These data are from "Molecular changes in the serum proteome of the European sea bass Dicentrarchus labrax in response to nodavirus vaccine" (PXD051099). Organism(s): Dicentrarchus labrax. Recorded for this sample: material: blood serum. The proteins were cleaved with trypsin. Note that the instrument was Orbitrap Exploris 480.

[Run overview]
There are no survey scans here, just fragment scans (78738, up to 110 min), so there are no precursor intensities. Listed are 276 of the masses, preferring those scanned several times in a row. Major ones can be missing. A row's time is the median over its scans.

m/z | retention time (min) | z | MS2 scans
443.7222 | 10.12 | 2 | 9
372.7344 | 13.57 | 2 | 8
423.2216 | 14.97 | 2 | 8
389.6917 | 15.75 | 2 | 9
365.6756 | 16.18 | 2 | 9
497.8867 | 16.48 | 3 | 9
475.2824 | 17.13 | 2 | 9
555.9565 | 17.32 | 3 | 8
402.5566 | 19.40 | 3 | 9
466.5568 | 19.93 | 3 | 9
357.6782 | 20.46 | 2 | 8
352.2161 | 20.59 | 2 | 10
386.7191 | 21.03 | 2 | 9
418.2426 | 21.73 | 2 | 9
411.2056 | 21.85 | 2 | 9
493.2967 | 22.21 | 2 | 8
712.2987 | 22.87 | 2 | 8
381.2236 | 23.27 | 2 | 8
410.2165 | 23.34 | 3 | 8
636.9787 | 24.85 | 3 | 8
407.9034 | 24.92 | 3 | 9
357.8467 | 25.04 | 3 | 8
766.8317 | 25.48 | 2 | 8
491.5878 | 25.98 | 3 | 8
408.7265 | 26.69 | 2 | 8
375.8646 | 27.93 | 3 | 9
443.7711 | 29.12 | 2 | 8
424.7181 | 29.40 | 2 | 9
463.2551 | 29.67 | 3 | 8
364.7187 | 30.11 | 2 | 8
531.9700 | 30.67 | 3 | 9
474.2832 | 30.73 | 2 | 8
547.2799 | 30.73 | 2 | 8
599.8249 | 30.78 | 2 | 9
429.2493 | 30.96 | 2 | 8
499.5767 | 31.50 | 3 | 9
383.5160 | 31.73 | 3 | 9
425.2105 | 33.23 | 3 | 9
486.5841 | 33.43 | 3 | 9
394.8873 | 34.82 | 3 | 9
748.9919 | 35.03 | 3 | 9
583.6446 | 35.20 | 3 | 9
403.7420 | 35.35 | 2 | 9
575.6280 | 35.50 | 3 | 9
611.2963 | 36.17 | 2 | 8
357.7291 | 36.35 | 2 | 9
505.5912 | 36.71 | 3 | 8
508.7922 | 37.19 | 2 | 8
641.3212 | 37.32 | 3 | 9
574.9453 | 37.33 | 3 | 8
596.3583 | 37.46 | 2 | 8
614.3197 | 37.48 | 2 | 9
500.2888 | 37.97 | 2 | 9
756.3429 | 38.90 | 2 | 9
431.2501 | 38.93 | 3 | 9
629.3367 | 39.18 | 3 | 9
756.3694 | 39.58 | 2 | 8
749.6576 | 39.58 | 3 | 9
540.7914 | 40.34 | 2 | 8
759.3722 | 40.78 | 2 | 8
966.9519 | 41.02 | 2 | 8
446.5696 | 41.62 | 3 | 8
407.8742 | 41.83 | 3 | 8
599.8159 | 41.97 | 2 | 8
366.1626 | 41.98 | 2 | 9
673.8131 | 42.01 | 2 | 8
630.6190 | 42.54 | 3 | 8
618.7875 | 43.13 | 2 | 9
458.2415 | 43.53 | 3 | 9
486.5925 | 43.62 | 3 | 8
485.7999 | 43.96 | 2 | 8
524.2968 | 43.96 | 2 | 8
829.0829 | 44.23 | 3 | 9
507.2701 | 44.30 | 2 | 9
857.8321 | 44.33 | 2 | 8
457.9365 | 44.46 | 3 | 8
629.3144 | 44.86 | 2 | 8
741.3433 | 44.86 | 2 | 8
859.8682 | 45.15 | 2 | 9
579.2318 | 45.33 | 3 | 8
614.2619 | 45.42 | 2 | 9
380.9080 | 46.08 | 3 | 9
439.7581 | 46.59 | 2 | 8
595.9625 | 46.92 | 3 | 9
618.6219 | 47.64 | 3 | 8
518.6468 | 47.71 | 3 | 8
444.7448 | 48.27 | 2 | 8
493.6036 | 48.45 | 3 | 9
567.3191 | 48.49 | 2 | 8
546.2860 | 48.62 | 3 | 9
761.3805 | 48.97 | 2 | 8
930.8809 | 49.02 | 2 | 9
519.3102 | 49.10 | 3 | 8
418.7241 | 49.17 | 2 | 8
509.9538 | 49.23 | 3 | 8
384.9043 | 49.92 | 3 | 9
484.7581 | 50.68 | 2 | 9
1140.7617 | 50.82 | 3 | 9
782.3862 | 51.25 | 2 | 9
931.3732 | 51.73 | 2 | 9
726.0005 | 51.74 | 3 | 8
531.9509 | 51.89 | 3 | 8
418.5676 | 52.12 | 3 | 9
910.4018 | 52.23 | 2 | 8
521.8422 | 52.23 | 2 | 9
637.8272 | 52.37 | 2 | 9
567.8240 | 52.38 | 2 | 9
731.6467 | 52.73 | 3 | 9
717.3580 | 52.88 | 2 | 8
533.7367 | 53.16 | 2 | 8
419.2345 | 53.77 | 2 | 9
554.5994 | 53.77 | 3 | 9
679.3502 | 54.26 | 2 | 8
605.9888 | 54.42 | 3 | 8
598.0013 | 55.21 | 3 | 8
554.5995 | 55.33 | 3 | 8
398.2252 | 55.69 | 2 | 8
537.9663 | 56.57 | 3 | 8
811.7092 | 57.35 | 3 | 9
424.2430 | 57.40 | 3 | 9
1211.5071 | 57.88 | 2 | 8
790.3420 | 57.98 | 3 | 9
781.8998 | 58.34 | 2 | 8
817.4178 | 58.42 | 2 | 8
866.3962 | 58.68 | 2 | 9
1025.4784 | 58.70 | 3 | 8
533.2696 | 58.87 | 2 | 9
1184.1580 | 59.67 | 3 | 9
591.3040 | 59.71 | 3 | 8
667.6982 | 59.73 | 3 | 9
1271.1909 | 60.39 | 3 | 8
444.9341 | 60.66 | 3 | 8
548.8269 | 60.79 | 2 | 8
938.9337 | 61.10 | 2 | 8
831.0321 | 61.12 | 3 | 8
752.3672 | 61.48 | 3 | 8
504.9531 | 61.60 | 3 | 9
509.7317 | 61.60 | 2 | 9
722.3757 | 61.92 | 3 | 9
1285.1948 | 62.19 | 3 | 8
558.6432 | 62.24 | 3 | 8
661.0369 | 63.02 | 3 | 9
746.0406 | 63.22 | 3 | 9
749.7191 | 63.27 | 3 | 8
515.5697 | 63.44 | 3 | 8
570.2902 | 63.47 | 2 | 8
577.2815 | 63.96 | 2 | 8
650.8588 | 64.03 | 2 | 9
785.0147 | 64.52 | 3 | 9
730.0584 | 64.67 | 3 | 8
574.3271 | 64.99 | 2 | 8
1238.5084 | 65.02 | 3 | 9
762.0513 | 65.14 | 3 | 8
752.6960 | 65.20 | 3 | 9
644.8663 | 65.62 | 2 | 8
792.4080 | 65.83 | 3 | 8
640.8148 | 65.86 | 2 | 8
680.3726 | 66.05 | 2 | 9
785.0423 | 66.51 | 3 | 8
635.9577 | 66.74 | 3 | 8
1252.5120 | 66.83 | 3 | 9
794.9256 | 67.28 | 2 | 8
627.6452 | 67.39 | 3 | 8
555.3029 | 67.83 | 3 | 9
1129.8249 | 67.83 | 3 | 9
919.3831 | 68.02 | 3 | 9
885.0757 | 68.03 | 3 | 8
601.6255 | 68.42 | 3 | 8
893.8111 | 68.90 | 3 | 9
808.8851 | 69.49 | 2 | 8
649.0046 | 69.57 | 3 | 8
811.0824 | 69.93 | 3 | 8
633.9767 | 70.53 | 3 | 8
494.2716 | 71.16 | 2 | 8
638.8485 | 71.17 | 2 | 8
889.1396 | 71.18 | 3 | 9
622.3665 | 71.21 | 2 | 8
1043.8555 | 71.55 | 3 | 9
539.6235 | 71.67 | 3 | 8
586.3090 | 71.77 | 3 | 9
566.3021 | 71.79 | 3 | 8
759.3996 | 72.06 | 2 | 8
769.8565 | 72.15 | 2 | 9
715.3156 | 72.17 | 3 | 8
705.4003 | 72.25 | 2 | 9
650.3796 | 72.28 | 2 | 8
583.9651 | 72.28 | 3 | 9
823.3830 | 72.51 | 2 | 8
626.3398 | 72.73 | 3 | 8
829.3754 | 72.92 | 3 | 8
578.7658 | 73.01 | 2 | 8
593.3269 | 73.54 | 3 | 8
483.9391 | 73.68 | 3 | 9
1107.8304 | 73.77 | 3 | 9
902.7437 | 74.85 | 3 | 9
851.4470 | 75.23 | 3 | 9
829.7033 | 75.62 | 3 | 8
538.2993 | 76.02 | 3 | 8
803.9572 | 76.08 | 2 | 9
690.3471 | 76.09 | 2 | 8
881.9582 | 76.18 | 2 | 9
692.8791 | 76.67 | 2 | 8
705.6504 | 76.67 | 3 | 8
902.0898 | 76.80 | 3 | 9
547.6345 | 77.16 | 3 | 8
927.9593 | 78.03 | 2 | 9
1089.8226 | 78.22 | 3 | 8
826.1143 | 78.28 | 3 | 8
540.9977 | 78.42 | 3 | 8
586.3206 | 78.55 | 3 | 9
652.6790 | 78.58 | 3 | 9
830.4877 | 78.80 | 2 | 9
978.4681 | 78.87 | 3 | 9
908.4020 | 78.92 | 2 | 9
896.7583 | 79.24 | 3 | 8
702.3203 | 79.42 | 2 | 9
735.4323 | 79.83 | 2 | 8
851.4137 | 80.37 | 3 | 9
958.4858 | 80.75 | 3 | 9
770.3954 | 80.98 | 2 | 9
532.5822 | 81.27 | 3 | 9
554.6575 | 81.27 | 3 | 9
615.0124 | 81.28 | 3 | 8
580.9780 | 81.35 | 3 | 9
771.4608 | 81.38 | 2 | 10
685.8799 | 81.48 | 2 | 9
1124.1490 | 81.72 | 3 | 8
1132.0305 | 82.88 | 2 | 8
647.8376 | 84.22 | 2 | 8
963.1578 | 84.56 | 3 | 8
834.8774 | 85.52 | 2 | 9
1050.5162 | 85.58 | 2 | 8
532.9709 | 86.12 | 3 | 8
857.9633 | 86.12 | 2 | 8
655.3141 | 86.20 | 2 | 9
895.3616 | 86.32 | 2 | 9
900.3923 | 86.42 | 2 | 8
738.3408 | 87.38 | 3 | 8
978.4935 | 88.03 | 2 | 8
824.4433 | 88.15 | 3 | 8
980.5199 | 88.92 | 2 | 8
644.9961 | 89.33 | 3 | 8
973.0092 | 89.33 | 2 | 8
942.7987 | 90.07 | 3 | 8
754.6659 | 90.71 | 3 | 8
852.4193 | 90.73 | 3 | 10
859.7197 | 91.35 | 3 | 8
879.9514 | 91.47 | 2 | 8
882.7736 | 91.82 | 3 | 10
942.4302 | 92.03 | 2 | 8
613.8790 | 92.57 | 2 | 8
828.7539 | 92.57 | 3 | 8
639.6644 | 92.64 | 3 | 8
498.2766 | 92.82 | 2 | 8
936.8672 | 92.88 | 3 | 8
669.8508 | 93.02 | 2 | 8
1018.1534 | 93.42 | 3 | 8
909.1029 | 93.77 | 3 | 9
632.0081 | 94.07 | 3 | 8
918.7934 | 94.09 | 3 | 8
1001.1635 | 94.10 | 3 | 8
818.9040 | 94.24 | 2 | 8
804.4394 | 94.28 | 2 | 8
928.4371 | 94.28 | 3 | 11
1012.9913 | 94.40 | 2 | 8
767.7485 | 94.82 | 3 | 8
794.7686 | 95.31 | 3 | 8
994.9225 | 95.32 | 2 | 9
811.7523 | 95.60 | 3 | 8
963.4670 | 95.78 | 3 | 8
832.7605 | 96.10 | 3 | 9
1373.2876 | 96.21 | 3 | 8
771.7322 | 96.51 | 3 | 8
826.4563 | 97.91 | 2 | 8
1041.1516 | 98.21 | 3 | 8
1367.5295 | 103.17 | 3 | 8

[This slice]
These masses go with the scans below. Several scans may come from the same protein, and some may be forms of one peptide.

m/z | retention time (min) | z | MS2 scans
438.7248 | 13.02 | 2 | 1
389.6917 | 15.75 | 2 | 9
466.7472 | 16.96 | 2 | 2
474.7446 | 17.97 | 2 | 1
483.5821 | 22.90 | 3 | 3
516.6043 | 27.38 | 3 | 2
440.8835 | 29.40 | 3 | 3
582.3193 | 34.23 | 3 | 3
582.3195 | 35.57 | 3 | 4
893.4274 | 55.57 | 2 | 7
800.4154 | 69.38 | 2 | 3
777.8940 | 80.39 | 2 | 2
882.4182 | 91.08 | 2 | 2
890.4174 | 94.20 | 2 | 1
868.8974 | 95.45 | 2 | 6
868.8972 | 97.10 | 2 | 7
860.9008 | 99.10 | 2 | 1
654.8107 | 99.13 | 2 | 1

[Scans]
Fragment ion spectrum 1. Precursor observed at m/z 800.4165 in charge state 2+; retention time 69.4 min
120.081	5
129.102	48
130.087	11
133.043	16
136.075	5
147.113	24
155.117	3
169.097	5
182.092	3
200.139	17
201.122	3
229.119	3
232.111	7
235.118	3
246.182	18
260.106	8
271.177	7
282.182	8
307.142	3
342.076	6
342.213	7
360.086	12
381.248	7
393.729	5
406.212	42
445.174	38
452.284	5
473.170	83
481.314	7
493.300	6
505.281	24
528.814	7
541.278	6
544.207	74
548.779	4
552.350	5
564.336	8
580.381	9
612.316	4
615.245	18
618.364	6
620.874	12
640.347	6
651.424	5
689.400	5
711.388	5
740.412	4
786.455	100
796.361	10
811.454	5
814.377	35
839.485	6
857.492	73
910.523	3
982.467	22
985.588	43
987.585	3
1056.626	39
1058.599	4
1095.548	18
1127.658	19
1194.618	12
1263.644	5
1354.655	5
Putative peptide: C[+39.9949]TDLAAKAPAIVC[+57.0215]VK
Confidence: favoured, 70%
Runners-up: something else [outside chance, 30%]
Protein: Serotransferrin (A0A8C4EEN9), if the peptide is right
Fragment annotation: 786.455 y7 | 473.170 b4 | 544.207 b5 | 857.492 y8 | 129.102 y1-H2O | 985.588 y9 | 406.212 y3 | 1056.626 y10 | 445.174 a4 | 814.377 b8 | 505.281 y4 | 147.113 y1 | 982.467 b10 | 1127.658 y11 | 246.182 y2 | 1095.548 b11 | 615.245 b6 | 200.139 int AK | 133.043 immonium C(cam) | 1194.618 b12 | 620.874 y12^2 | 360.086 b3 | 130.087 y1-NH3 | 796.361 b8-H2O | 564.336 y11^2 | 282.182 int PAI | 260.106 int VC[+57.0215] | 232.111 int VC[+57.0215]-CO | 381.248 int PAIV | 528.814 y10^2 | 271.177 int AAK | 342.213 int AAKA | 541.278 int PAIVC[+57.0215] | 342.076 b3-H2O | 618.364 y5 | 640.347 int PAIVC[+57.0215]V | 493.300 y9^2 | 1354.655 b13 | 169.097 int AP | 393.729 y7^2 | 689.400 y6 | 229.119 int DL | 201.122 int DL-CO

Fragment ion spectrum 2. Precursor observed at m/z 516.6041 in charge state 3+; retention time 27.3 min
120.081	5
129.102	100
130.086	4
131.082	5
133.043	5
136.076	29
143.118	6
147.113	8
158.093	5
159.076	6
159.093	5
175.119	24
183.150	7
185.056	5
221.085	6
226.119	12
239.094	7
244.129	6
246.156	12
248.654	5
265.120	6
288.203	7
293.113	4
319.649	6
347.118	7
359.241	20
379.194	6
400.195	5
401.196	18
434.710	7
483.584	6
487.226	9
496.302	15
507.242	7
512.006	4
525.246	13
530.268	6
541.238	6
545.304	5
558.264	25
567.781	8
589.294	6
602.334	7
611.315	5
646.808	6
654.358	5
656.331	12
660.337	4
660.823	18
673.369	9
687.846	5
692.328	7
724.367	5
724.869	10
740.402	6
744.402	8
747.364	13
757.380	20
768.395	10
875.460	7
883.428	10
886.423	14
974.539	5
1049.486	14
Putative peptide: VKWC[+57.0215]VKSDQELR
Confidence: secure, 99%
Protein: Serotransferrin (A0A8C4EEN9)
Fragment annotation: 175.119 y1 | 660.823 y10^2 | 747.364 y6 | 656.331 b5-NH3 | 724.869 y11^2 | 567.781 y9^2 | 875.460 y7 | 288.203 y2 | 483.584 y11^3 | 545.304 y4 | 159.093 immonium W | 974.539 y8 | 133.043 immonium C(cam) | 158.093 y1-NH3 | 660.337 y5

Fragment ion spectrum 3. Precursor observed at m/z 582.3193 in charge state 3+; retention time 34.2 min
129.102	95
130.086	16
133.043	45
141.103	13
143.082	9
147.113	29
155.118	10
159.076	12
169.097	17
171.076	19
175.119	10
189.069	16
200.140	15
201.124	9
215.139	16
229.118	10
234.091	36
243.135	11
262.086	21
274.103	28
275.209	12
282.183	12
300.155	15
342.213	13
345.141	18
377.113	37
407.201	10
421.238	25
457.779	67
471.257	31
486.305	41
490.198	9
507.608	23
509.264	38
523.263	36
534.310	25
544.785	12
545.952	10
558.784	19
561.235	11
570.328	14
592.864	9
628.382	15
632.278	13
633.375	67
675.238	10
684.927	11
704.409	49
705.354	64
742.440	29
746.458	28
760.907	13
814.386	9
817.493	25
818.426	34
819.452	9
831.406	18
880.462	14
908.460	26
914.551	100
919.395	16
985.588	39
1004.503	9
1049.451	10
Putative peptide: C[+57.0215]TDLAAKAPAIVC[+57.0215]VKK
Confidence: secure, 99%
Protein: Serotransferrin (A0A8C4EEN9)
Fragment annotation: 914.551 y8 | 129.102 y1-H2O | 633.375 y5 | 457.779 y8^2 | 133.043 a1 | 985.588 y9 | 377.113 b3 | 234.091 a2 | 147.113 y1 | 742.440 y14^2 | 746.458 y6 | 817.493 y7 | 534.310 y4 | 262.086 b2 | 831.406 b8 | 169.097 int AP | 130.086 y1-NH3 | 200.140 int AK | 628.382 y12^2 | 300.155 int DLA | 632.278 b6 | 342.213 int AAKA | 141.103 int AP-CO | 275.209 y2 | 282.183 int PAI | 561.235 b5 | 684.927 y13^2 | 229.118 int DL | 407.201 b8-H2O^2 | 201.124 int DL-CO | 490.198 b4 | 814.386 b8-NH3 | 143.082 int AA | 592.864 y11^2
Probably mixed in: SADAIGSDALSR [z=2] - 159.076 b2 | 175.119 y1 | 274.103 b3 | 345.141 b4 | 705.354 y7 | 1004.503 y10

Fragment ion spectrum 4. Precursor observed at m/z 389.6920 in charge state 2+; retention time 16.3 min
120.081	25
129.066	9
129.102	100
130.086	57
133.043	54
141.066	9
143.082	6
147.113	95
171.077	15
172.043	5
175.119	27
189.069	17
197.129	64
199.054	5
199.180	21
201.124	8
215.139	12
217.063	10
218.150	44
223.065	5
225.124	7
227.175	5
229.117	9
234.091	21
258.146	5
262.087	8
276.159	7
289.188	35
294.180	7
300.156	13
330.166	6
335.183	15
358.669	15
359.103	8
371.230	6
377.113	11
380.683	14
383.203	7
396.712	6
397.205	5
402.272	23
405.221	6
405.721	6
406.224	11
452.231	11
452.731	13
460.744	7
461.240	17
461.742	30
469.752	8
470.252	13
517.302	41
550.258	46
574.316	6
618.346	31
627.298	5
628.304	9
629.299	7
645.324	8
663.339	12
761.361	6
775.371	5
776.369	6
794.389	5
Against scan 3, the neutral mass is about 966.57 Da lighter. The peaks in common include scan 3's b2, b3 and y1.
Putative peptide: C[+57.0215]TDLAAK
Confidence: secure, 99%
Protein: Serotransferrin (A0A8C4EEN9)
Fragment annotation: 129.102 y1-H2O | 147.113 y1 | 130.086 y1-NH3 | 133.043 a1 | 218.150 y2 | 517.302 y5 | 289.188 y3 | 618.346 y6 | 402.272 y4 | 234.091 a2 | 380.683 prec-H2O^2 | 300.156 int DLA | 377.113 b3 | 201.124 y2-NH3 | 359.103 b3-H2O | 262.087 b2 | 330.166 int TDL

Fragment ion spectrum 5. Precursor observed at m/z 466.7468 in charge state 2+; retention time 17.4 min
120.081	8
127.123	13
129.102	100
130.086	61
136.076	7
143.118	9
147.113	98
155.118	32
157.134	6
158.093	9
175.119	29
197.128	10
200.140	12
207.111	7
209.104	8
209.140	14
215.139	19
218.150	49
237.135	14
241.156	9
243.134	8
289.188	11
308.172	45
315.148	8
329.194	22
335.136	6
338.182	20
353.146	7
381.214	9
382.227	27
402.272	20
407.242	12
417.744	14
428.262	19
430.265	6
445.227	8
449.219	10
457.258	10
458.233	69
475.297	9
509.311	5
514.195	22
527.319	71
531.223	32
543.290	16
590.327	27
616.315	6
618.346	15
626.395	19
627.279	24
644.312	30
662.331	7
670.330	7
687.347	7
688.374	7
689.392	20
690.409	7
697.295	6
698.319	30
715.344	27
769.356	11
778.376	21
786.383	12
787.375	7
Relative to scan 4, the neutral mass is about 154.11 Da heavier. Recurring here: scan 4's y1, y2, y3, y4 and y6. Shifted by that mass: that scan's b3 to 531.223 (b4 here).
Putative peptide: [+26.0157]-KC[+57.0215]TDLAAK
Confidence: probable, 90%
Protein: Serotransferrin (A0A8C4EEN9)
Fragment annotation: 129.102 y1-H2O | 147.113 y1 | 458.233 prec-NH3^2 | 130.086 y1-NH3 | 218.150 y2 | 531.223 b4 | 155.118 b1 | 644.312 b5 | 698.319 b6-NH3 | 715.344 b6 | 627.279 b5-NH3 | 514.195 b4-NH3 | 778.376 y7 | 402.272 y4 | 618.346 y6 | 127.123 a1 | 200.140 y2-H2O | 786.383 b7 | 769.356 b7-NH3 | 289.188 y3 | 315.148 b2 | 687.347 a6 | 616.315 a5

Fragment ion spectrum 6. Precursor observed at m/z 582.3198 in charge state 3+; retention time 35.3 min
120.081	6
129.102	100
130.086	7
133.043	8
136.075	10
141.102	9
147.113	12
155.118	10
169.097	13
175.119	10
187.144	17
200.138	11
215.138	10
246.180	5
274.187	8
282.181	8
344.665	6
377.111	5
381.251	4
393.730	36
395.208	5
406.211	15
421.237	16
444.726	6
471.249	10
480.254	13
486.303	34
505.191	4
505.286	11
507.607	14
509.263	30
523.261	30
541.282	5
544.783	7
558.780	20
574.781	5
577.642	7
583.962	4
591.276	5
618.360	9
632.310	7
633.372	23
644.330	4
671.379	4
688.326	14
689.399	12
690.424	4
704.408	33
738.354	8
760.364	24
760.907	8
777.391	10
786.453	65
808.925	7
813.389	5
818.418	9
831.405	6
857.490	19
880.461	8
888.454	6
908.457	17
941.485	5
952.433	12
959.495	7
Putative peptide: KC[+57.0215]TDLAAKAPAIVC[+57.0215]VK
Confidence: secure, 99%
Protein: Serotransferrin (A0A8C4EEN9)
Fragment annotation: 129.102 y1-H2O | 786.453 y7 | 393.730 y7^2 | 760.364 b7 | 857.490 y8 | 406.211 y3 | 480.254 b9^2 | 147.113 y1 | 689.399 y6 | 505.286 y4 | 471.249 b9-H2O^2 | 618.360 y5 | 133.043 immonium C(cam) | 282.181 int PAI | 959.495 b9 | 130.086 y1-NH3 | 808.925 y15^2 | 888.454 b8 | 941.485 b9-H2O | 541.282 int PAIVC[+57.0215] | 377.111 int C[+57.0215]TD | 246.180 y2 | 381.251 int PAIV

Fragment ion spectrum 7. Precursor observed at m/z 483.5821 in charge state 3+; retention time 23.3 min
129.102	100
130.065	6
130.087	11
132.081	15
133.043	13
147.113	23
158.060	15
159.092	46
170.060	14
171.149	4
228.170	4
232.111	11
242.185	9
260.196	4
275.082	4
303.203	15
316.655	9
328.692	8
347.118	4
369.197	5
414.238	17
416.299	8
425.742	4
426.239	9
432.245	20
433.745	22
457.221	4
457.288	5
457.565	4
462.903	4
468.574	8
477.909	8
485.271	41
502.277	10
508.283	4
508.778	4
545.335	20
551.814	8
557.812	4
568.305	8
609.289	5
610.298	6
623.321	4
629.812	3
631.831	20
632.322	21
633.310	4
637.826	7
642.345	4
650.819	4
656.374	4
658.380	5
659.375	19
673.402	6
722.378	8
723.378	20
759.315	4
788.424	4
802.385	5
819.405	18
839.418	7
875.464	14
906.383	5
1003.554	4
Putative peptide: WC[+57.0215]VKSDQELRK
Confidence: secure, 99%
Protein: Serotransferrin (A0A8C4EEN9)
Fragment annotation: 129.102 y1-H2O | 159.092 immonium W | 147.113 y1 | 545.335 y4 | 631.831 y10^2 | 875.464 y7 | 133.043 immonium C(cam) | 130.087 y1-NH3 | 502.277 y8^2 | 328.692 y5-NH3^2 | 416.299 y3 | 551.814 y9^2 | 477.909 prec-NH3^3 | 673.402 y5 | 623.321 y10-NH3^2 | 347.118 b2 | 788.424 y6 | 759.315 b6-NH3 | 656.374 y5-NH3 | 1003.554 y8
Probably mixed in: KVDAAM[+15.9949]C[+57.0215]NIEGVK [z=3] - 228.170 b2 | 303.203 y3 | 414.238 b4 | 432.245 y4 | 485.271 b5 | 659.375 y6 | 819.405 y7 | 906.383 b8

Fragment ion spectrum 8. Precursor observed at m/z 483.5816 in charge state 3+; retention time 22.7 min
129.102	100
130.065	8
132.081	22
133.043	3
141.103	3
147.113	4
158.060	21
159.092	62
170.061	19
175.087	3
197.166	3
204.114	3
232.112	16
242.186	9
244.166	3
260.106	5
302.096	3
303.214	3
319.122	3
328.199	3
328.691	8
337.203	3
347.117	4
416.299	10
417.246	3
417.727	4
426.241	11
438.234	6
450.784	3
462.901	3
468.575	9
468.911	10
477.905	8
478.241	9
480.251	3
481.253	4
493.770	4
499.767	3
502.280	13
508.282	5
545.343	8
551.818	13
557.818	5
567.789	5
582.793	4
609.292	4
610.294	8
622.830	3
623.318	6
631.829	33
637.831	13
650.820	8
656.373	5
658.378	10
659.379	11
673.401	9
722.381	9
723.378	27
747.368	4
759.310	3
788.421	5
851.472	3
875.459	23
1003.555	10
Same precursor as scan 7. The peaks in common include that scan's y4, y5, y6, y7, y8, y8^2, y9^2 and y10^2.
Putative peptide: WC[+57.0215]VKSDQELRK
Confidence: secure, 99%
Protein: Serotransferrin (A0A8C4EEN9)
Fragment annotation: 129.102 y1-H2O | 159.092 immonium W | 631.829 y10^2 | 875.459 y7 | 551.818 y9^2 | 502.280 y8^2 | 416.299 y3 | 1003.555 y8 | 478.241 prec-NH3^3 isotope | 673.401 y5 | 545.343 y4 | 477.905 prec-NH3^3 | 328.691 y5-NH3^2 | 623.318 y10-NH3^2 | 438.234 y7^2 | 788.421 y6 | 656.373 y5-NH3 | 347.117 b2 | 147.113 y1 | 493.770 y8-NH3^2 | 622.830 y10-H2O^2 | 337.203 y5^2 | 328.199 y5-H2O^2 | 303.214 y2 | 319.122 a2 | 759.310 b6-NH3 | 133.043 immonium C(cam)

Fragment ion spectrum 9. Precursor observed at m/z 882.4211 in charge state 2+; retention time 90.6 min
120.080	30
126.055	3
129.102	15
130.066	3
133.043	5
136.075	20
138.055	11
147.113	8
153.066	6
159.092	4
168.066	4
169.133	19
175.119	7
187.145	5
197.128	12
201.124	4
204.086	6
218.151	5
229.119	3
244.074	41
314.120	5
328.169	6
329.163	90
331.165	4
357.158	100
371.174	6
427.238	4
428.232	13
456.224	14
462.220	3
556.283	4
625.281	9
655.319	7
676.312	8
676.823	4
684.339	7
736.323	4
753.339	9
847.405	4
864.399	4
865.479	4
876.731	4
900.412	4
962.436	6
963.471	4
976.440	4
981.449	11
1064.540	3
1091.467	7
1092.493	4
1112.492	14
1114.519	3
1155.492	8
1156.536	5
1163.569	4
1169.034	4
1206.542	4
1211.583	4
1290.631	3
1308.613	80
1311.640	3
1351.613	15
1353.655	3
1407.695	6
Putative peptide: [+26.0157]-C[+57.0215]GLVPVMVEQYDEAK
Confidence: probable, 90%
Protein: a variant or close relative of Serotransferrin (A0A8C4EEN9)
Fragment annotation: 357.158 b3 | 329.163 a3 | 1308.613 y11 | 244.074 b2 | 136.075 immonium Y | 169.133 int VP-CO | 129.102 y1-H2O | 456.224 b4 | 1112.492 y9 | 428.232 a4 | 197.128 int VP | 981.449 y8 | 753.339 y6 | 625.281 y5 | 147.113 y1 | 684.339 int PVMVEQ | 1407.695 y12 | 328.169 int PVM | 133.043 immonium C(cam) | 218.151 y2 | 427.238 int VPVM | 201.124 y2-NH3 | 736.323 y6-NH3 | 556.283 int PVMVE | 229.119 int VE | 462.220 y4

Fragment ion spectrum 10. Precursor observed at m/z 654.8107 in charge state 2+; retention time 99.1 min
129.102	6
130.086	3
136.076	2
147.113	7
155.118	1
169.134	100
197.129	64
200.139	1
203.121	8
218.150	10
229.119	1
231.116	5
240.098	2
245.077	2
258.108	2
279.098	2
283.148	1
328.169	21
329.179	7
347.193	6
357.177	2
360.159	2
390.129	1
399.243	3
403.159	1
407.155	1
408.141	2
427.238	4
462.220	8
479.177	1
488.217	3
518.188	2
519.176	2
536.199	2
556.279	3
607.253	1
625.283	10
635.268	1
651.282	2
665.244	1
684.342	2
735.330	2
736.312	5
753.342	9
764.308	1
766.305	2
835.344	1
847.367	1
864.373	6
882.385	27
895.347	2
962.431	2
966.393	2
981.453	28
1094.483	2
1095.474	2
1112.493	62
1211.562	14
Relative to scan 9, the neutral mass is about 455.22 Da lighter. The peaks in common include scan 9's y1, y2, y4, y5, y6, y8 and y9.
Putative peptide: PVMVEQYDEAK
Confidence: secure, 99%
Protein: a variant or close relative of Serotransferrin (A0A8C4EEN9)
Fragment annotation: 169.134 a2 | 197.129 b2 | 1112.493 y9 | 981.453 y8 | 882.385 y7 | 328.169 b3 | 1211.562 y10 | 625.283 y5 | 218.150 y2 | 753.342 y6 | 203.121 int VM-CO | 462.220 y4 | 329.179 y3-H2O | 147.113 y1 | 347.193 y3 | 129.102 y1-H2O | 864.373 y7-H2O | 231.116 int VM | 736.312 y6-NH3 | 427.238 b4 | 399.243 a4 | 130.086 y1-NH3 | 488.217 int MVEQ | 556.279 b5 | 136.076 immonium Y | 258.108 int EQ | 536.199 int EQYD | 408.141 int YDE | 360.159 int MVE | 735.330 y6-H2O | 357.177 int VEQ | 240.098 int EQ-H2O | 684.342 b6 | 1095.474 y9-NH3 | 245.077 int DE | 962.431 b8 | 279.098 int YD | 1094.483 y9-H2O | 407.155 int QYD | 479.177 int YDEA | 200.139 y2-H2O | 229.119 int VE | 390.129 int YDE-H2O

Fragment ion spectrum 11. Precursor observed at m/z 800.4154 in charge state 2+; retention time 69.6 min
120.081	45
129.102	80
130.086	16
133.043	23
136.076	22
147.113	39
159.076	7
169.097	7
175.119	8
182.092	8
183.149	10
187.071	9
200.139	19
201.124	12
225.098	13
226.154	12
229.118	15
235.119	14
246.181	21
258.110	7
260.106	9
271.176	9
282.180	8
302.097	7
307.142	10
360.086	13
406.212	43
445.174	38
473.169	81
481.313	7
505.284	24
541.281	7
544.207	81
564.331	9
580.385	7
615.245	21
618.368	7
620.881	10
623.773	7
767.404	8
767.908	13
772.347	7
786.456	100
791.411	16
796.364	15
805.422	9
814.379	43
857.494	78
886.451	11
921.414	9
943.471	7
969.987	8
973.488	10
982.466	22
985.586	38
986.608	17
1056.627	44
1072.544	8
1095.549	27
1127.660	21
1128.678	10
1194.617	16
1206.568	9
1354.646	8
Relative to scan 6, this peptide measures about 145.12 Da lighter. The peaks in common include scan 6's y1, y2, y3, y4, y5, y7 and y8. Moved by the same mass: scan 6's b7 to 615.245 (b6 here), b9 to 814.379 (b8 here).
Putative peptide: C[+39.9949]TDLAAKAPAIVC[+57.0215]VK
Confidence: favoured, 70%
Runners-up: something else [outside chance, 30%]
Protein: Serotransferrin (A0A8C4EEN9), if the peptide is right
Fragment annotation: 786.456 y7 | 544.207 b5 | 473.169 b4 | 129.102 y1-H2O | 857.494 y8 | 1056.627 y10 | 814.379 b8 | 406.212 y3 | 147.113 y1 | 985.586 y9 | 445.174 a4 | 1095.549 b11 | 505.284 y4 | 133.043 immonium C(cam) | 982.466 b10 | 1127.660 y11 | 615.245 b6 | 246.181 y2 | 200.139 int AK | 791.411 prec-H2O^2 | 1194.617 b12 | 130.086 y1-NH3 | 796.364 b8-H2O | 229.118 int DL | 360.086 b3 | 201.124 int DL-CO | 620.881 y12^2 | 564.331 y11^2 | 271.176 int AAK | 260.106 int VC[+57.0215] | 1354.646 b13 | 282.180 int PAI | 618.368 y5 | 541.281 int PAIVC[+57.0215] | 169.097 int AP

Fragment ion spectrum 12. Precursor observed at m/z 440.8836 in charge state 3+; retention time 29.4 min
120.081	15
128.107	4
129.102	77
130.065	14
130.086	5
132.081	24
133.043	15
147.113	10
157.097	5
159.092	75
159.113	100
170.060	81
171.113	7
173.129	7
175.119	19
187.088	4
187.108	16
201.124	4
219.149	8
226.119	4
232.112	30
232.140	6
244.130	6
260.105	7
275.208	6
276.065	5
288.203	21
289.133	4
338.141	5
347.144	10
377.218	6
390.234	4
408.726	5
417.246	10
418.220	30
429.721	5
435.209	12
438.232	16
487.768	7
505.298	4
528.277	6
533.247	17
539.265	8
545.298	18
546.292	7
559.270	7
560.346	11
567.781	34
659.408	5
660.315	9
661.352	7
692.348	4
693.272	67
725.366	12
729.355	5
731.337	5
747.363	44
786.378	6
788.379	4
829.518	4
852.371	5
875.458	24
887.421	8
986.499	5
Compared with scan 8, this peptide measures about 128.09 Da lighter. Moved by the same mass: scan 8's y2 to 175.119 (y1 here), y3 to 288.203 (y2 here), y4 to 417.246 (y3 here), y7 to 747.363 (y6 here), y8 to 875.458 (y7 here).
Putative peptide: WC[+57.0215]VKSDQELR
Confidence: secure, 99%
Protein: Serotransferrin (A0A8C4EEN9)
Fragment annotation: 159.092 immonium W | 747.363 y6 | 567.781 y9^2 | 875.458 y7 | 288.203 y2 | 175.119 y1 | 438.232 y7^2 | 133.043 immonium C(cam) | 435.209 prec-NH3^3 | 417.246 y3 | 487.768 y8^2 | 559.270 y9-NH3^2 | 528.277 y4-NH3 | 729.355 y6-H2O | 429.721 y7-NH3^2

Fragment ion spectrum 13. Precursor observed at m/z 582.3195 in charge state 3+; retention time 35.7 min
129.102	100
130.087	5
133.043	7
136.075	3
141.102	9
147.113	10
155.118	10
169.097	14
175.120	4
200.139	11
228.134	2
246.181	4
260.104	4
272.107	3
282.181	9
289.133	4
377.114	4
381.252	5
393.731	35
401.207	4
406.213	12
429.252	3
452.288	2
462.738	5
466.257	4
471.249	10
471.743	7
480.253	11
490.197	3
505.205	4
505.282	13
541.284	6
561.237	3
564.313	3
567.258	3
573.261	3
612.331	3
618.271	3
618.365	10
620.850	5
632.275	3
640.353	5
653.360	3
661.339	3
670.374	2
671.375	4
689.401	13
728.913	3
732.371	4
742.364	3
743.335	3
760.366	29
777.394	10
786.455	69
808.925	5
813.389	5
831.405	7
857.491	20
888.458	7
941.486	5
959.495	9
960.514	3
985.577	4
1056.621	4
The same precursor as scan 6 and at about the same time. The peaks in common include that scan's y3, y4, y5, y6, y7, y7^2, y8 and y15^2.
Putative peptide: KC[+57.0215]TDLAAKAPAIVC[+57.0215]VK
Confidence: secure, 99%
Protein: Serotransferrin (A0A8C4EEN9)
Fragment annotation: 129.102 y1-H2O | 786.455 y7 | 393.731 y7^2 | 760.366 b7 | 857.491 y8 | 169.097 int AP | 689.401 y6 | 505.282 y4 | 406.213 y3 | 200.139 int AK | 480.253 b9^2 | 147.113 y1 | 618.365 y5 | 471.249 b9-H2O^2 | 141.102 int AP-CO | 959.495 b9 | 282.181 int PAI | 133.043 immonium C(cam) | 471.743 b9-NH3^2 | 888.458 b8 | 808.925 y15^2 | 381.252 int PAIV | 941.486 b9-H2O | 130.087 y1-NH3 | 377.114 int C[+57.0215]TD | 505.205 b4 | 246.181 y2 | 289.133 b2 | 732.371 a7 | 985.577 y9 | 260.104 int VC[+57.0215] | 1056.621 y10 | 728.913 y14^2 | 429.252 y8^2 | 490.197 int C[+57.0215]TDL | 743.335 b7-NH3 | 272.107 b2-NH3 | 612.331 b12-NH3^2 | 670.374 b13^2

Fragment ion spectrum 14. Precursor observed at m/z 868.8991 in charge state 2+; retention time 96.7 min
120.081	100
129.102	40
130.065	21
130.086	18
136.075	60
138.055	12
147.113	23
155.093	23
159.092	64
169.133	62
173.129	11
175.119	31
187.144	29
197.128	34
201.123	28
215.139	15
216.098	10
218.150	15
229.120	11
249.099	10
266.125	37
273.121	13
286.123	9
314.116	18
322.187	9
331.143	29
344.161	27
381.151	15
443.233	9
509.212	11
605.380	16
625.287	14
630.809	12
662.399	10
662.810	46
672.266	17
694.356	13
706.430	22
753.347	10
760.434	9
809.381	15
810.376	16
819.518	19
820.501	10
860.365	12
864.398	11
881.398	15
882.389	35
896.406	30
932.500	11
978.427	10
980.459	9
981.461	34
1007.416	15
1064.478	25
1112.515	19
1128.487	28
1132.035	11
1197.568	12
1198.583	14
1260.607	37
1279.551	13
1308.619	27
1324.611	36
Compared with scan 9, the neutral mass is about 27.04 Da lighter. Recurring here: that scan's y1, y2, y5, y6 and y8.
Putative peptide: C[+39.9949]GLVPVM[+15.9949]VEQYDEAK
Confidence: favoured, 70%
Runners-up: something else [outside chance, 30%]
Protein: a variant or close relative of Serotransferrin (A0A8C4EEN9), if the peptide is right
Fragment annotation: 136.075 immonium Y | 662.810 y11^2 | 129.102 y1-H2O | 1260.607 y11-CH4SO | 1324.611 y11 | 882.389 y7 | 981.461 y8 | 201.123 y2-NH3 | 1128.487 y9 | 147.113 y1 | 1112.515 b10 | 314.116 b3 | 130.086 y1-NH3 | 218.150 y2 | 625.287 y5 | 630.809 y11-CH4SO^2 | 753.347 y6 | 286.123 a3 | 443.233 int VPVM[+15.9949]

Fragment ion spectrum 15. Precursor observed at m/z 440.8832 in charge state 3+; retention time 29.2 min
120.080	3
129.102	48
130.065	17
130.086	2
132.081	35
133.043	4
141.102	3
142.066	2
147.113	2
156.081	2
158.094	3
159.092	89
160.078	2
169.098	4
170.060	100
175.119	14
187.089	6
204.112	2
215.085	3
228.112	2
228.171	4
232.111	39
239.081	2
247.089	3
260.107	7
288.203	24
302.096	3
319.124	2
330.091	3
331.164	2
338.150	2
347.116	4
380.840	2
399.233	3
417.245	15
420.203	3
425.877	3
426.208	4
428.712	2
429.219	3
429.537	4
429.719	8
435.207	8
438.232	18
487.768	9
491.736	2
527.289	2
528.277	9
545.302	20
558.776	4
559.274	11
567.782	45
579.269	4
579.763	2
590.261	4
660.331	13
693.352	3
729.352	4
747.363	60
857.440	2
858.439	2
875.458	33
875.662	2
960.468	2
The same precursor as scan 12 and at about the same time. The peaks in common include scan 12's y1, y2, y3, y6, y7, y7^2, y8^2 and y9^2.
Putative peptide: WC[+57.0215]VKSDQELR
Confidence: secure, 99%
Protein: Serotransferrin (A0A8C4EEN9)
Fragment annotation: 159.092 immonium W | 747.363 y6 | 567.782 y9^2 | 232.111 int C[+57.0215]V-CO | 875.458 y7 | 288.203 y2 | 545.302 y4 | 438.232 y7^2 | 417.245 y3 | 175.119 y1 | 660.331 y5 | 559.274 y9-NH3^2 | 487.768 y8^2 | 528.277 y4-NH3 | 435.207 prec-NH3^3 | 429.719 y7-NH3^2 | 260.107 int C[+57.0215]V | 133.043 immonium C(cam) | 228.171 int VK | 729.352 y6-H2O | 558.776 y9-H2O^2 | 347.116 b2 | 158.094 y1-NH3 | 399.233 y3-H2O | 858.439 y7-NH3 | 527.289 y4-H2O | 319.124 a2 | 857.440 y7-H2O

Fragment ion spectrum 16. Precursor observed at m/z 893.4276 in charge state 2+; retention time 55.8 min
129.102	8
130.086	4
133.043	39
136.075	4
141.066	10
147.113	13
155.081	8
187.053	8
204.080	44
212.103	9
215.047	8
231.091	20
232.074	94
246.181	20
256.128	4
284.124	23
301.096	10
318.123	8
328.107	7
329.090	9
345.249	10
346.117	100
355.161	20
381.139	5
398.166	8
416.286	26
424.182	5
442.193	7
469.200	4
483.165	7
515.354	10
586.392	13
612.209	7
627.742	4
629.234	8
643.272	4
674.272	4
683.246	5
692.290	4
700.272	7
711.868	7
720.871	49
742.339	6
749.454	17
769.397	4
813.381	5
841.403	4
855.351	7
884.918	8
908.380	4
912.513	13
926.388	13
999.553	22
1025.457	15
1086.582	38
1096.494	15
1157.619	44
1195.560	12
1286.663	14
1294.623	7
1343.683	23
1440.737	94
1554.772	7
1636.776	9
Putative peptide: C[+57.0215]ANPGEASSYYAVAVVK
Confidence: secure, 99%
Protein: a variant or close relative of Serotransferrin (A0A8C4EEN9)
Fragment annotation: 346.117 b3 | 1440.737 y14 | 232.074 b2 | 720.871 y14^2 | 204.080 a2 | 1157.619 y11 | 133.043 a1 | 1086.582 y10 | 416.286 y4 | 1343.683 y13 | 284.124 int PGE | 999.553 y9 | 246.181 y2 | 355.161 int PGEA | 749.454 y7 | 1286.663 y12 | 586.392 y6 | 147.113 y1 | 912.513 y8 | 345.249 y3 | 515.354 y5 | 329.090 b3-NH3 | 212.103 int NP | 629.234 b6 | 129.102 y1-H2O | 884.918 prec-NH3^2 | 318.123 a3 | 398.166 int NPGE | 155.081 int PG | 442.193 int PGEAS | 711.868 y14-H2O^2 | 1554.772 y15 | 328.107 b3-H2O | 700.272 b7 | 612.209 b6-NH3 | 483.165 b5-NH3 | 683.246 b7-NH3 | 130.086 y1-NH3 | 136.075 immonium Y

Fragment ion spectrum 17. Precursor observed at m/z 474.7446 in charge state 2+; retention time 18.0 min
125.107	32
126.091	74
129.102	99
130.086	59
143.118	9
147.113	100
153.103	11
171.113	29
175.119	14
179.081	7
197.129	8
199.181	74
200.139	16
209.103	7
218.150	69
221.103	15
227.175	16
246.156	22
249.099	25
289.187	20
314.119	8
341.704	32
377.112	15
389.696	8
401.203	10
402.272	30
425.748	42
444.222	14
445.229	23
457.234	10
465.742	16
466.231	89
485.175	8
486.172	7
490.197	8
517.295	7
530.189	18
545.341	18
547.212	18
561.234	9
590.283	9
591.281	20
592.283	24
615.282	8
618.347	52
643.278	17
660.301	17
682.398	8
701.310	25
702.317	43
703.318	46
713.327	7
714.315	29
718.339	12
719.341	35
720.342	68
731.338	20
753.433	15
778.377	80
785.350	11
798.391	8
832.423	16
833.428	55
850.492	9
Compared with scan 5, the neutral mass is about 16.00 Da heavier. Recurring here: scan 5's y1, y2, y3, y4, y6 and y7. Moved by the same mass: that scan's b1 to 171.113, b4 to 547.212, b5 to 660.301, b6 to 731.338.
Putative peptide: [+42.0106]-KC[+57.0215]TDLAAK
Confidence: probable, 90%
Protein: Serotransferrin (A0A8C4EEN9)
Fragment annotation: 147.113 y1 | 129.102 y1-H2O | 466.231 prec-NH3^2 | 778.377 y7 | 218.150 y2 | 130.086 y1-NH3 | 618.347 y6 | 402.272 y4 | 171.113 b1 | 714.315 b6-NH3 | 731.338 b6 | 289.187 y3 | 547.212 b4 | 530.189 b4-NH3 | 660.301 b5 | 643.278 b5-NH3 | 465.742 prec-H2O^2 | 200.139 y2-H2O | 377.112 int C[+57.0215]TD | 785.350 b7-NH3 | 401.203 int TDLA | 143.118 a1 | 314.119 b2-NH3 | 389.696 y7^2 | 490.197 int C[+57.0215]TDL | 713.327 b6-H2O | 517.295 y5

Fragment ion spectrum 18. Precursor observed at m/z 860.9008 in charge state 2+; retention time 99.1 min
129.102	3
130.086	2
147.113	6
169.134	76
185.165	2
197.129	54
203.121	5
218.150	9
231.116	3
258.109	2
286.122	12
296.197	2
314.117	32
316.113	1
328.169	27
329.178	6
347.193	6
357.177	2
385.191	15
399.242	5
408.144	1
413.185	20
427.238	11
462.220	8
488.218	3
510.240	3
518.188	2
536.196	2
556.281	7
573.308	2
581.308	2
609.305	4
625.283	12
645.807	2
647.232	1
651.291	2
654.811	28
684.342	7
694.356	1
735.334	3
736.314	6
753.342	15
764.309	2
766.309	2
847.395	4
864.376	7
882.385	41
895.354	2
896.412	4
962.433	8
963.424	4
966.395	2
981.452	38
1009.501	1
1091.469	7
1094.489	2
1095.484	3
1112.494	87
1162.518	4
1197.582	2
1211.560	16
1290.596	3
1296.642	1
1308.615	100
Relative to scan 9, the neutral mass is about 43.04 Da lighter. Recurring here: scan 9's y1, y2, y4, y5, y6, y8, y9 and y11. Shifted by that mass: that scan's b3 to 314.117, b4 to 413.185.
Putative peptide: C[+39.9949]GLVPVMVEQYDEAK
Confidence: favoured, 70%
Runners-up: something else [outside chance, 30%]
Protein: a variant or close relative of Serotransferrin (A0A8C4EEN9), if the peptide is right
Fragment annotation: 1308.615 y11 | 1112.494 y9 | 169.134 int VP-CO | 197.129 int VP | 882.385 y7 | 981.452 y8 | 314.117 b3 | 654.811 y11^2 | 328.169 int PVM | 413.185 b4 | 1211.560 y10 | 385.191 a4 | 753.342 y6 | 625.283 y5 | 286.122 a3 | 427.238 int VPVM | 218.150 y2 | 462.220 y4 | 864.376 y7-H2O | 684.342 int PVMVEQ | 556.281 int PVMVE | 736.314 y6-NH3 | 147.113 y1 | 347.193 y3 | 203.121 int VM-CO | 609.305 b6 | 129.102 y1-H2O | 231.116 int VM | 1290.596 y11-H2O | 488.218 int MVEQ | 510.240 b5 | 735.334 y6-H2O | 1095.484 y9-H2O isotope | 130.086 y1-NH3 | 536.196 int EQYD | 1094.489 y9-H2O | 357.177 int VEQ | 645.807 y11-H2O^2 | 581.308 a6 | 258.109 int EQ | 296.197 int VPV | 408.144 int YDE | 316.113 int DEA

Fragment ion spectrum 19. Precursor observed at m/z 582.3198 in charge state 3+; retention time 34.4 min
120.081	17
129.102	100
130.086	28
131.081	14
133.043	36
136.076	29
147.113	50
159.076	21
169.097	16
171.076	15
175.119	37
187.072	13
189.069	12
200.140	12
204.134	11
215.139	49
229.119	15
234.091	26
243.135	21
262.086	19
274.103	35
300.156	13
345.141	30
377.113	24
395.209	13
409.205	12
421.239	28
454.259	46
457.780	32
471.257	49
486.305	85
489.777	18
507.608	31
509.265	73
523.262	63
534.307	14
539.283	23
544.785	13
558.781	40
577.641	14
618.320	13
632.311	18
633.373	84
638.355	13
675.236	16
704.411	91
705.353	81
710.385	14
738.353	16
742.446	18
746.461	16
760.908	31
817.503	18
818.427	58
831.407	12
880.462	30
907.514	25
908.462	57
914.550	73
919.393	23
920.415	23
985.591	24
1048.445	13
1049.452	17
The same precursor as scan 3 and at about the same time. Recurring here: that scan's y4, y5, y6, y7, y8, y8^2, y9 and y14^2.
Putative peptide: C[+57.0215]TDLAAKAPAIVC[+57.0215]VKK
Confidence: secure, 99%
Protein: Serotransferrin (A0A8C4EEN9)
Fragment annotation: 129.102 y1-H2O | 633.373 y5 | 914.550 y8 | 147.113 y1 | 133.043 a1 | 457.780 y8^2 | 130.086 y1-NH3 | 234.091 a2 | 377.113 b3 | 985.591 y9 | 262.086 b2 | 742.446 y14^2 | 817.503 y7 | 746.461 y6 | 534.307 y4 | 300.156 int DLA | 831.407 b8

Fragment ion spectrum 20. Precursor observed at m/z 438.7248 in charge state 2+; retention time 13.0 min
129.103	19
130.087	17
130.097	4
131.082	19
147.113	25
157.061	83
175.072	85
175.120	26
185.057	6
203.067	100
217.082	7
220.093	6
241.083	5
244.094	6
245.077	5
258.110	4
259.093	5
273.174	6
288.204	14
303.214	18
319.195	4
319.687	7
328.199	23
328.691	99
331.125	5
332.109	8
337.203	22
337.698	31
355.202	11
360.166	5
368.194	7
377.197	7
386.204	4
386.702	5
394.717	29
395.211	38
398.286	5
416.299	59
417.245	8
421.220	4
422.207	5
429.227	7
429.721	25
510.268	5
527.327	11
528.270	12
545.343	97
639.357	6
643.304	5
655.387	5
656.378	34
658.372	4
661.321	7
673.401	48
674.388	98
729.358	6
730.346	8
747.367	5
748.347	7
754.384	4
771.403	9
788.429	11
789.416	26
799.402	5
Against scan 8, this peptide measures about 572.29 Da lighter. Shared peaks include scan 8's y1, y2, y3 and y4.
Putative peptide: SDQ[+0.9840]ELRK
Confidence: secure, 98%
Protein: Serotransferrin (A0A8C4EEN9)
Fragment annotation: 203.067 b2 | 328.691 y5-H2O^2 | 674.388 y5 | 545.343 y4 | 175.072 a2 | 416.299 y3 | 395.211 y6^2 | 656.378 y5-H2O | 337.698 y5^2 | 789.416 y6 | 147.113 y1 | 429.721 prec-H2O^2 | 129.103 y1-H2O | 303.214 y2 | 130.087 y1-NH3 | 527.327 y4-H2O | 771.403 y6-H2O | 730.346 b6 | 332.109 b3 | 217.082 int DQ[+0.9840]-CO | 273.174 y4^2 | 185.057 b2-H2O | 386.702 y6-NH3^2 | 259.093 int Q[+0.9840]E | 245.077 int DQ[+0.9840] | 241.083 int Q[+0.9840]E-H2O | 398.286 y3-H2O | 386.204 y6-H2O^2

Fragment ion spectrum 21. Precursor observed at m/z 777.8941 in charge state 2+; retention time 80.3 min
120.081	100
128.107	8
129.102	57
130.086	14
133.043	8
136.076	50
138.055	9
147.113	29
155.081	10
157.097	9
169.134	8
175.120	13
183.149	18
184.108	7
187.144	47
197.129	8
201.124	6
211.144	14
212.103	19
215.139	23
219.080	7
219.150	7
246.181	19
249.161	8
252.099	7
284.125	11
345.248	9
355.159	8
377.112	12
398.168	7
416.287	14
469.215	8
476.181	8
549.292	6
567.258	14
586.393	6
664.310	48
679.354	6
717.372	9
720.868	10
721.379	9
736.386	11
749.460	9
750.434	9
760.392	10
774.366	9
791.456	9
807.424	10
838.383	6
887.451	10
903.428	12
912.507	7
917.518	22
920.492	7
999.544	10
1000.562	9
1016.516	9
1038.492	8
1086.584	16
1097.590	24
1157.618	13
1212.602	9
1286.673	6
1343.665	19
Relative to scan 16, the neutral mass is about 231.07 Da lighter. Recurring here: scan 16's y7, y8, y9, y10, y11, y12, y13 and y14^2. Moved by the same mass: that scan's b6 to 398.168 (b4 here).
Putative peptide: NPGEASSYYAVAVVK
Confidence: secure, 99%
Protein: a variant or close relative of Serotransferrin (A0A8C4EEN9)
Fragment annotation: 129.102 y1-H2O | 136.076 immonium Y | 147.113 y1 | 1343.665 y13 | 212.103 b2 | 246.181 y2 | 1086.584 y10 | 416.287 y4 | 130.086 y1-NH3 | 1157.618 y11 | 284.125 int PGE | 999.544 y9 | 720.868 y14^2 | 749.460 y7 | 345.248 y3 | 355.159 int PGEA | 912.507 y8 | 184.108 a2 | 252.099 b3-NH3 | 398.168 b4 | 586.393 y6 | 1286.673 y12

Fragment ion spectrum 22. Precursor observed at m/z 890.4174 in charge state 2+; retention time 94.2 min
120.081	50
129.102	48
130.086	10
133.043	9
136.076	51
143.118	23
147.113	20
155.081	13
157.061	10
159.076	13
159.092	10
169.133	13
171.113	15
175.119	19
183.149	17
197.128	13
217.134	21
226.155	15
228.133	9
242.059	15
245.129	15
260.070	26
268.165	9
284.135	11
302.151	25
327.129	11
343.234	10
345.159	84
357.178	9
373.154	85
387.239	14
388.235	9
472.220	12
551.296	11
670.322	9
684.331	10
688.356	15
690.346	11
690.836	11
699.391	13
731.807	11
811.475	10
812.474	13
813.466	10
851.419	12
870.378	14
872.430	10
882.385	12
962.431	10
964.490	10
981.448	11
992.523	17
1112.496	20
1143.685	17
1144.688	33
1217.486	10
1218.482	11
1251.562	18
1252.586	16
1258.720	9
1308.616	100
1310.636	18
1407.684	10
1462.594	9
Compared with scan 9, this peptide measures about 15.99 Da heavier. Recurring here: that scan's y1, y8, y9, y11 and y12. Shifted by that mass: that scan's b2 to 260.070, b3 to 373.154, b4 to 472.220.
Putative peptide: [+42.0106]-C[+57.0215]GLVPVMVEQYDEAK
Confidence: probable, 85%
Runners-up: something else [outside chance, 15%]
Protein: a variant or close relative of Serotransferrin (A0A8C4EEN9)
Fragment annotation: 1308.616 y11 | 373.154 b3 | 345.159 a3 | 136.076 immonium Y | 129.102 y1-H2O | 260.070 b2 | 1112.496 y9 | 147.113 y1 | 242.059 b2-H2O | 882.385 y7 | 472.220 b4 | 981.448 y8 | 1407.684 y12 | 130.086 y1-NH3 | 133.043 immonium C(cam) | 357.178 int VEQ

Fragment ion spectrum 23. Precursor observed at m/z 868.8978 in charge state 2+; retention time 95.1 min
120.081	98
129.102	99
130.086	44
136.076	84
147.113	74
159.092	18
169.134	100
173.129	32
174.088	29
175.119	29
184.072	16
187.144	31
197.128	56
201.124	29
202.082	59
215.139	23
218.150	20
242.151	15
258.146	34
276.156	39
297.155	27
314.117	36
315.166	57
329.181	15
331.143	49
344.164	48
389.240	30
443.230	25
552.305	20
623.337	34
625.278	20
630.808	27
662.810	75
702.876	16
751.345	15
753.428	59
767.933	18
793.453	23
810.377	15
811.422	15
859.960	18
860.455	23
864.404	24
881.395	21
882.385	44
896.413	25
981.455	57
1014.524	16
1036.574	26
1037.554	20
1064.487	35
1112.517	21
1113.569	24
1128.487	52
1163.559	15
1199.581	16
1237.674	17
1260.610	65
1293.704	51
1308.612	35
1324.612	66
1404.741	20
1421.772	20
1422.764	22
Compared with scan 9, the neutral mass is about 27.05 Da lighter. Recurring here: scan 9's y1, y2, y5 and y8.
Putative peptide: C[+39.9949]GLVPVM[+15.9949]VEQYDEAK
Confidence: favoured, 70%
Runners-up: something else [outside chance, 30%]
Protein: a variant or close relative of Serotransferrin (A0A8C4EEN9), if the peptide is right
Fragment annotation: 129.102 y1-H2O | 136.076 immonium Y | 662.810 y11^2 | 147.113 y1 | 1324.612 y11 | 1260.610 y11-CH4SO | 981.455 y8 | 1128.487 y9 | 344.164 int PVM[+15.9949] | 882.385 y7 | 130.086 y1-NH3 | 314.117 b3 | 1064.487 y9-CH4SO | 201.124 y2-NH3 | 630.808 y11-CH4SO^2 | 443.230 int VPVM[+15.9949] | 1112.517 b10 | 218.150 y2 | 625.278 y5 | 1163.559 y10-CH4SO | 329.181 y3-H2O

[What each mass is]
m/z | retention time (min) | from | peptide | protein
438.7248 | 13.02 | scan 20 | SDQ[+0.9840]ELRK | Serotransferrin (A0A8C4EEN9)
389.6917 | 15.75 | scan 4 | C[+57.0215]TDLAAK | Serotransferrin (A0A8C4EEN9)
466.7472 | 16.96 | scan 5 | [+26.0157]-KC[+57.0215]TDLAAK | Serotransferrin (A0A8C4EEN9)
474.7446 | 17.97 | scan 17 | [+42.0106]-KC[+57.0215]TDLAAK | Serotransferrin (A0A8C4EEN9)
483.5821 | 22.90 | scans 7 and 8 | WC[+57.0215]VKSDQELRK | Serotransferrin (A0A8C4EEN9)
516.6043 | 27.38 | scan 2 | VKWC[+57.0215]VKSDQELR | Serotransferrin (A0A8C4EEN9)
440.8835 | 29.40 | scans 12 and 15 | WC[+57.0215]VKSDQELR | Serotransferrin (A0A8C4EEN9)
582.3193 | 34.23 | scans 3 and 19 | C[+57.0215]TDLAAKAPAIVC[+57.0215]VKK | Serotransferrin (A0A8C4EEN9)
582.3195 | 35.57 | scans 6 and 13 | KC[+57.0215]TDLAAKAPAIVC[+57.0215]VK | Serotransferrin (A0A8C4EEN9)
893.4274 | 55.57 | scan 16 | C[+57.0215]ANPGEASSYYAVAVVK | a variant or close relative of Serotransferrin (A0A8C4EEN9)
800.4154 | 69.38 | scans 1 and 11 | C[+39.9949]TDLAAKAPAIVC[+57.0215]VK (uncertain) | Serotransferrin (A0A8C4EEN9), if the peptide is right
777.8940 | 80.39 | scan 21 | NPGEASSYYAVAVVK | a variant or close relative of Serotransferrin (A0A8C4EEN9)
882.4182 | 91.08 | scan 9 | [+26.0157]-C[+57.0215]GLVPVMVEQYDEAK | a variant or close relative of Serotransferrin (A0A8C4EEN9)
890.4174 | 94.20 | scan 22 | [+42.0106]-C[+57.0215]GLVPVMVEQYDEAK | a variant or close relative of Serotransferrin (A0A8C4EEN9)
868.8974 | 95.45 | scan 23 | C[+39.9949]GLVPVM[+15.9949]VEQYDEAK (uncertain) | a variant or close relative of Serotransferrin (A0A8C4EEN9), if the peptide is right
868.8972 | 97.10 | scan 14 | C[+39.9949]GLVPVM[+15.9949]VEQYDEAK (uncertain) | a variant or close relative of Serotransferrin (A0A8C4EEN9), if the peptide is right
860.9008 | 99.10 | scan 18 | C[+39.9949]GLVPVMVEQYDEAK (uncertain) | a variant or close relative of Serotransferrin (A0A8C4EEN9), if the peptide is right
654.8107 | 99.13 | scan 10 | PVMVEQYDEAK | a variant or close relative of Serotransferrin (A0A8C4EEN9)

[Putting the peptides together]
- Scans 2, 3, 4, 5, 6, 7, 8, 9, 10, 12, 13, 15, 16, 17, 19, 20, 21 and 22: 12 peptides of Serotransferrin (A0A8C4EEN9) or of its close relatives. Scans 1, 11, 14, 18 and 23 may belong here too.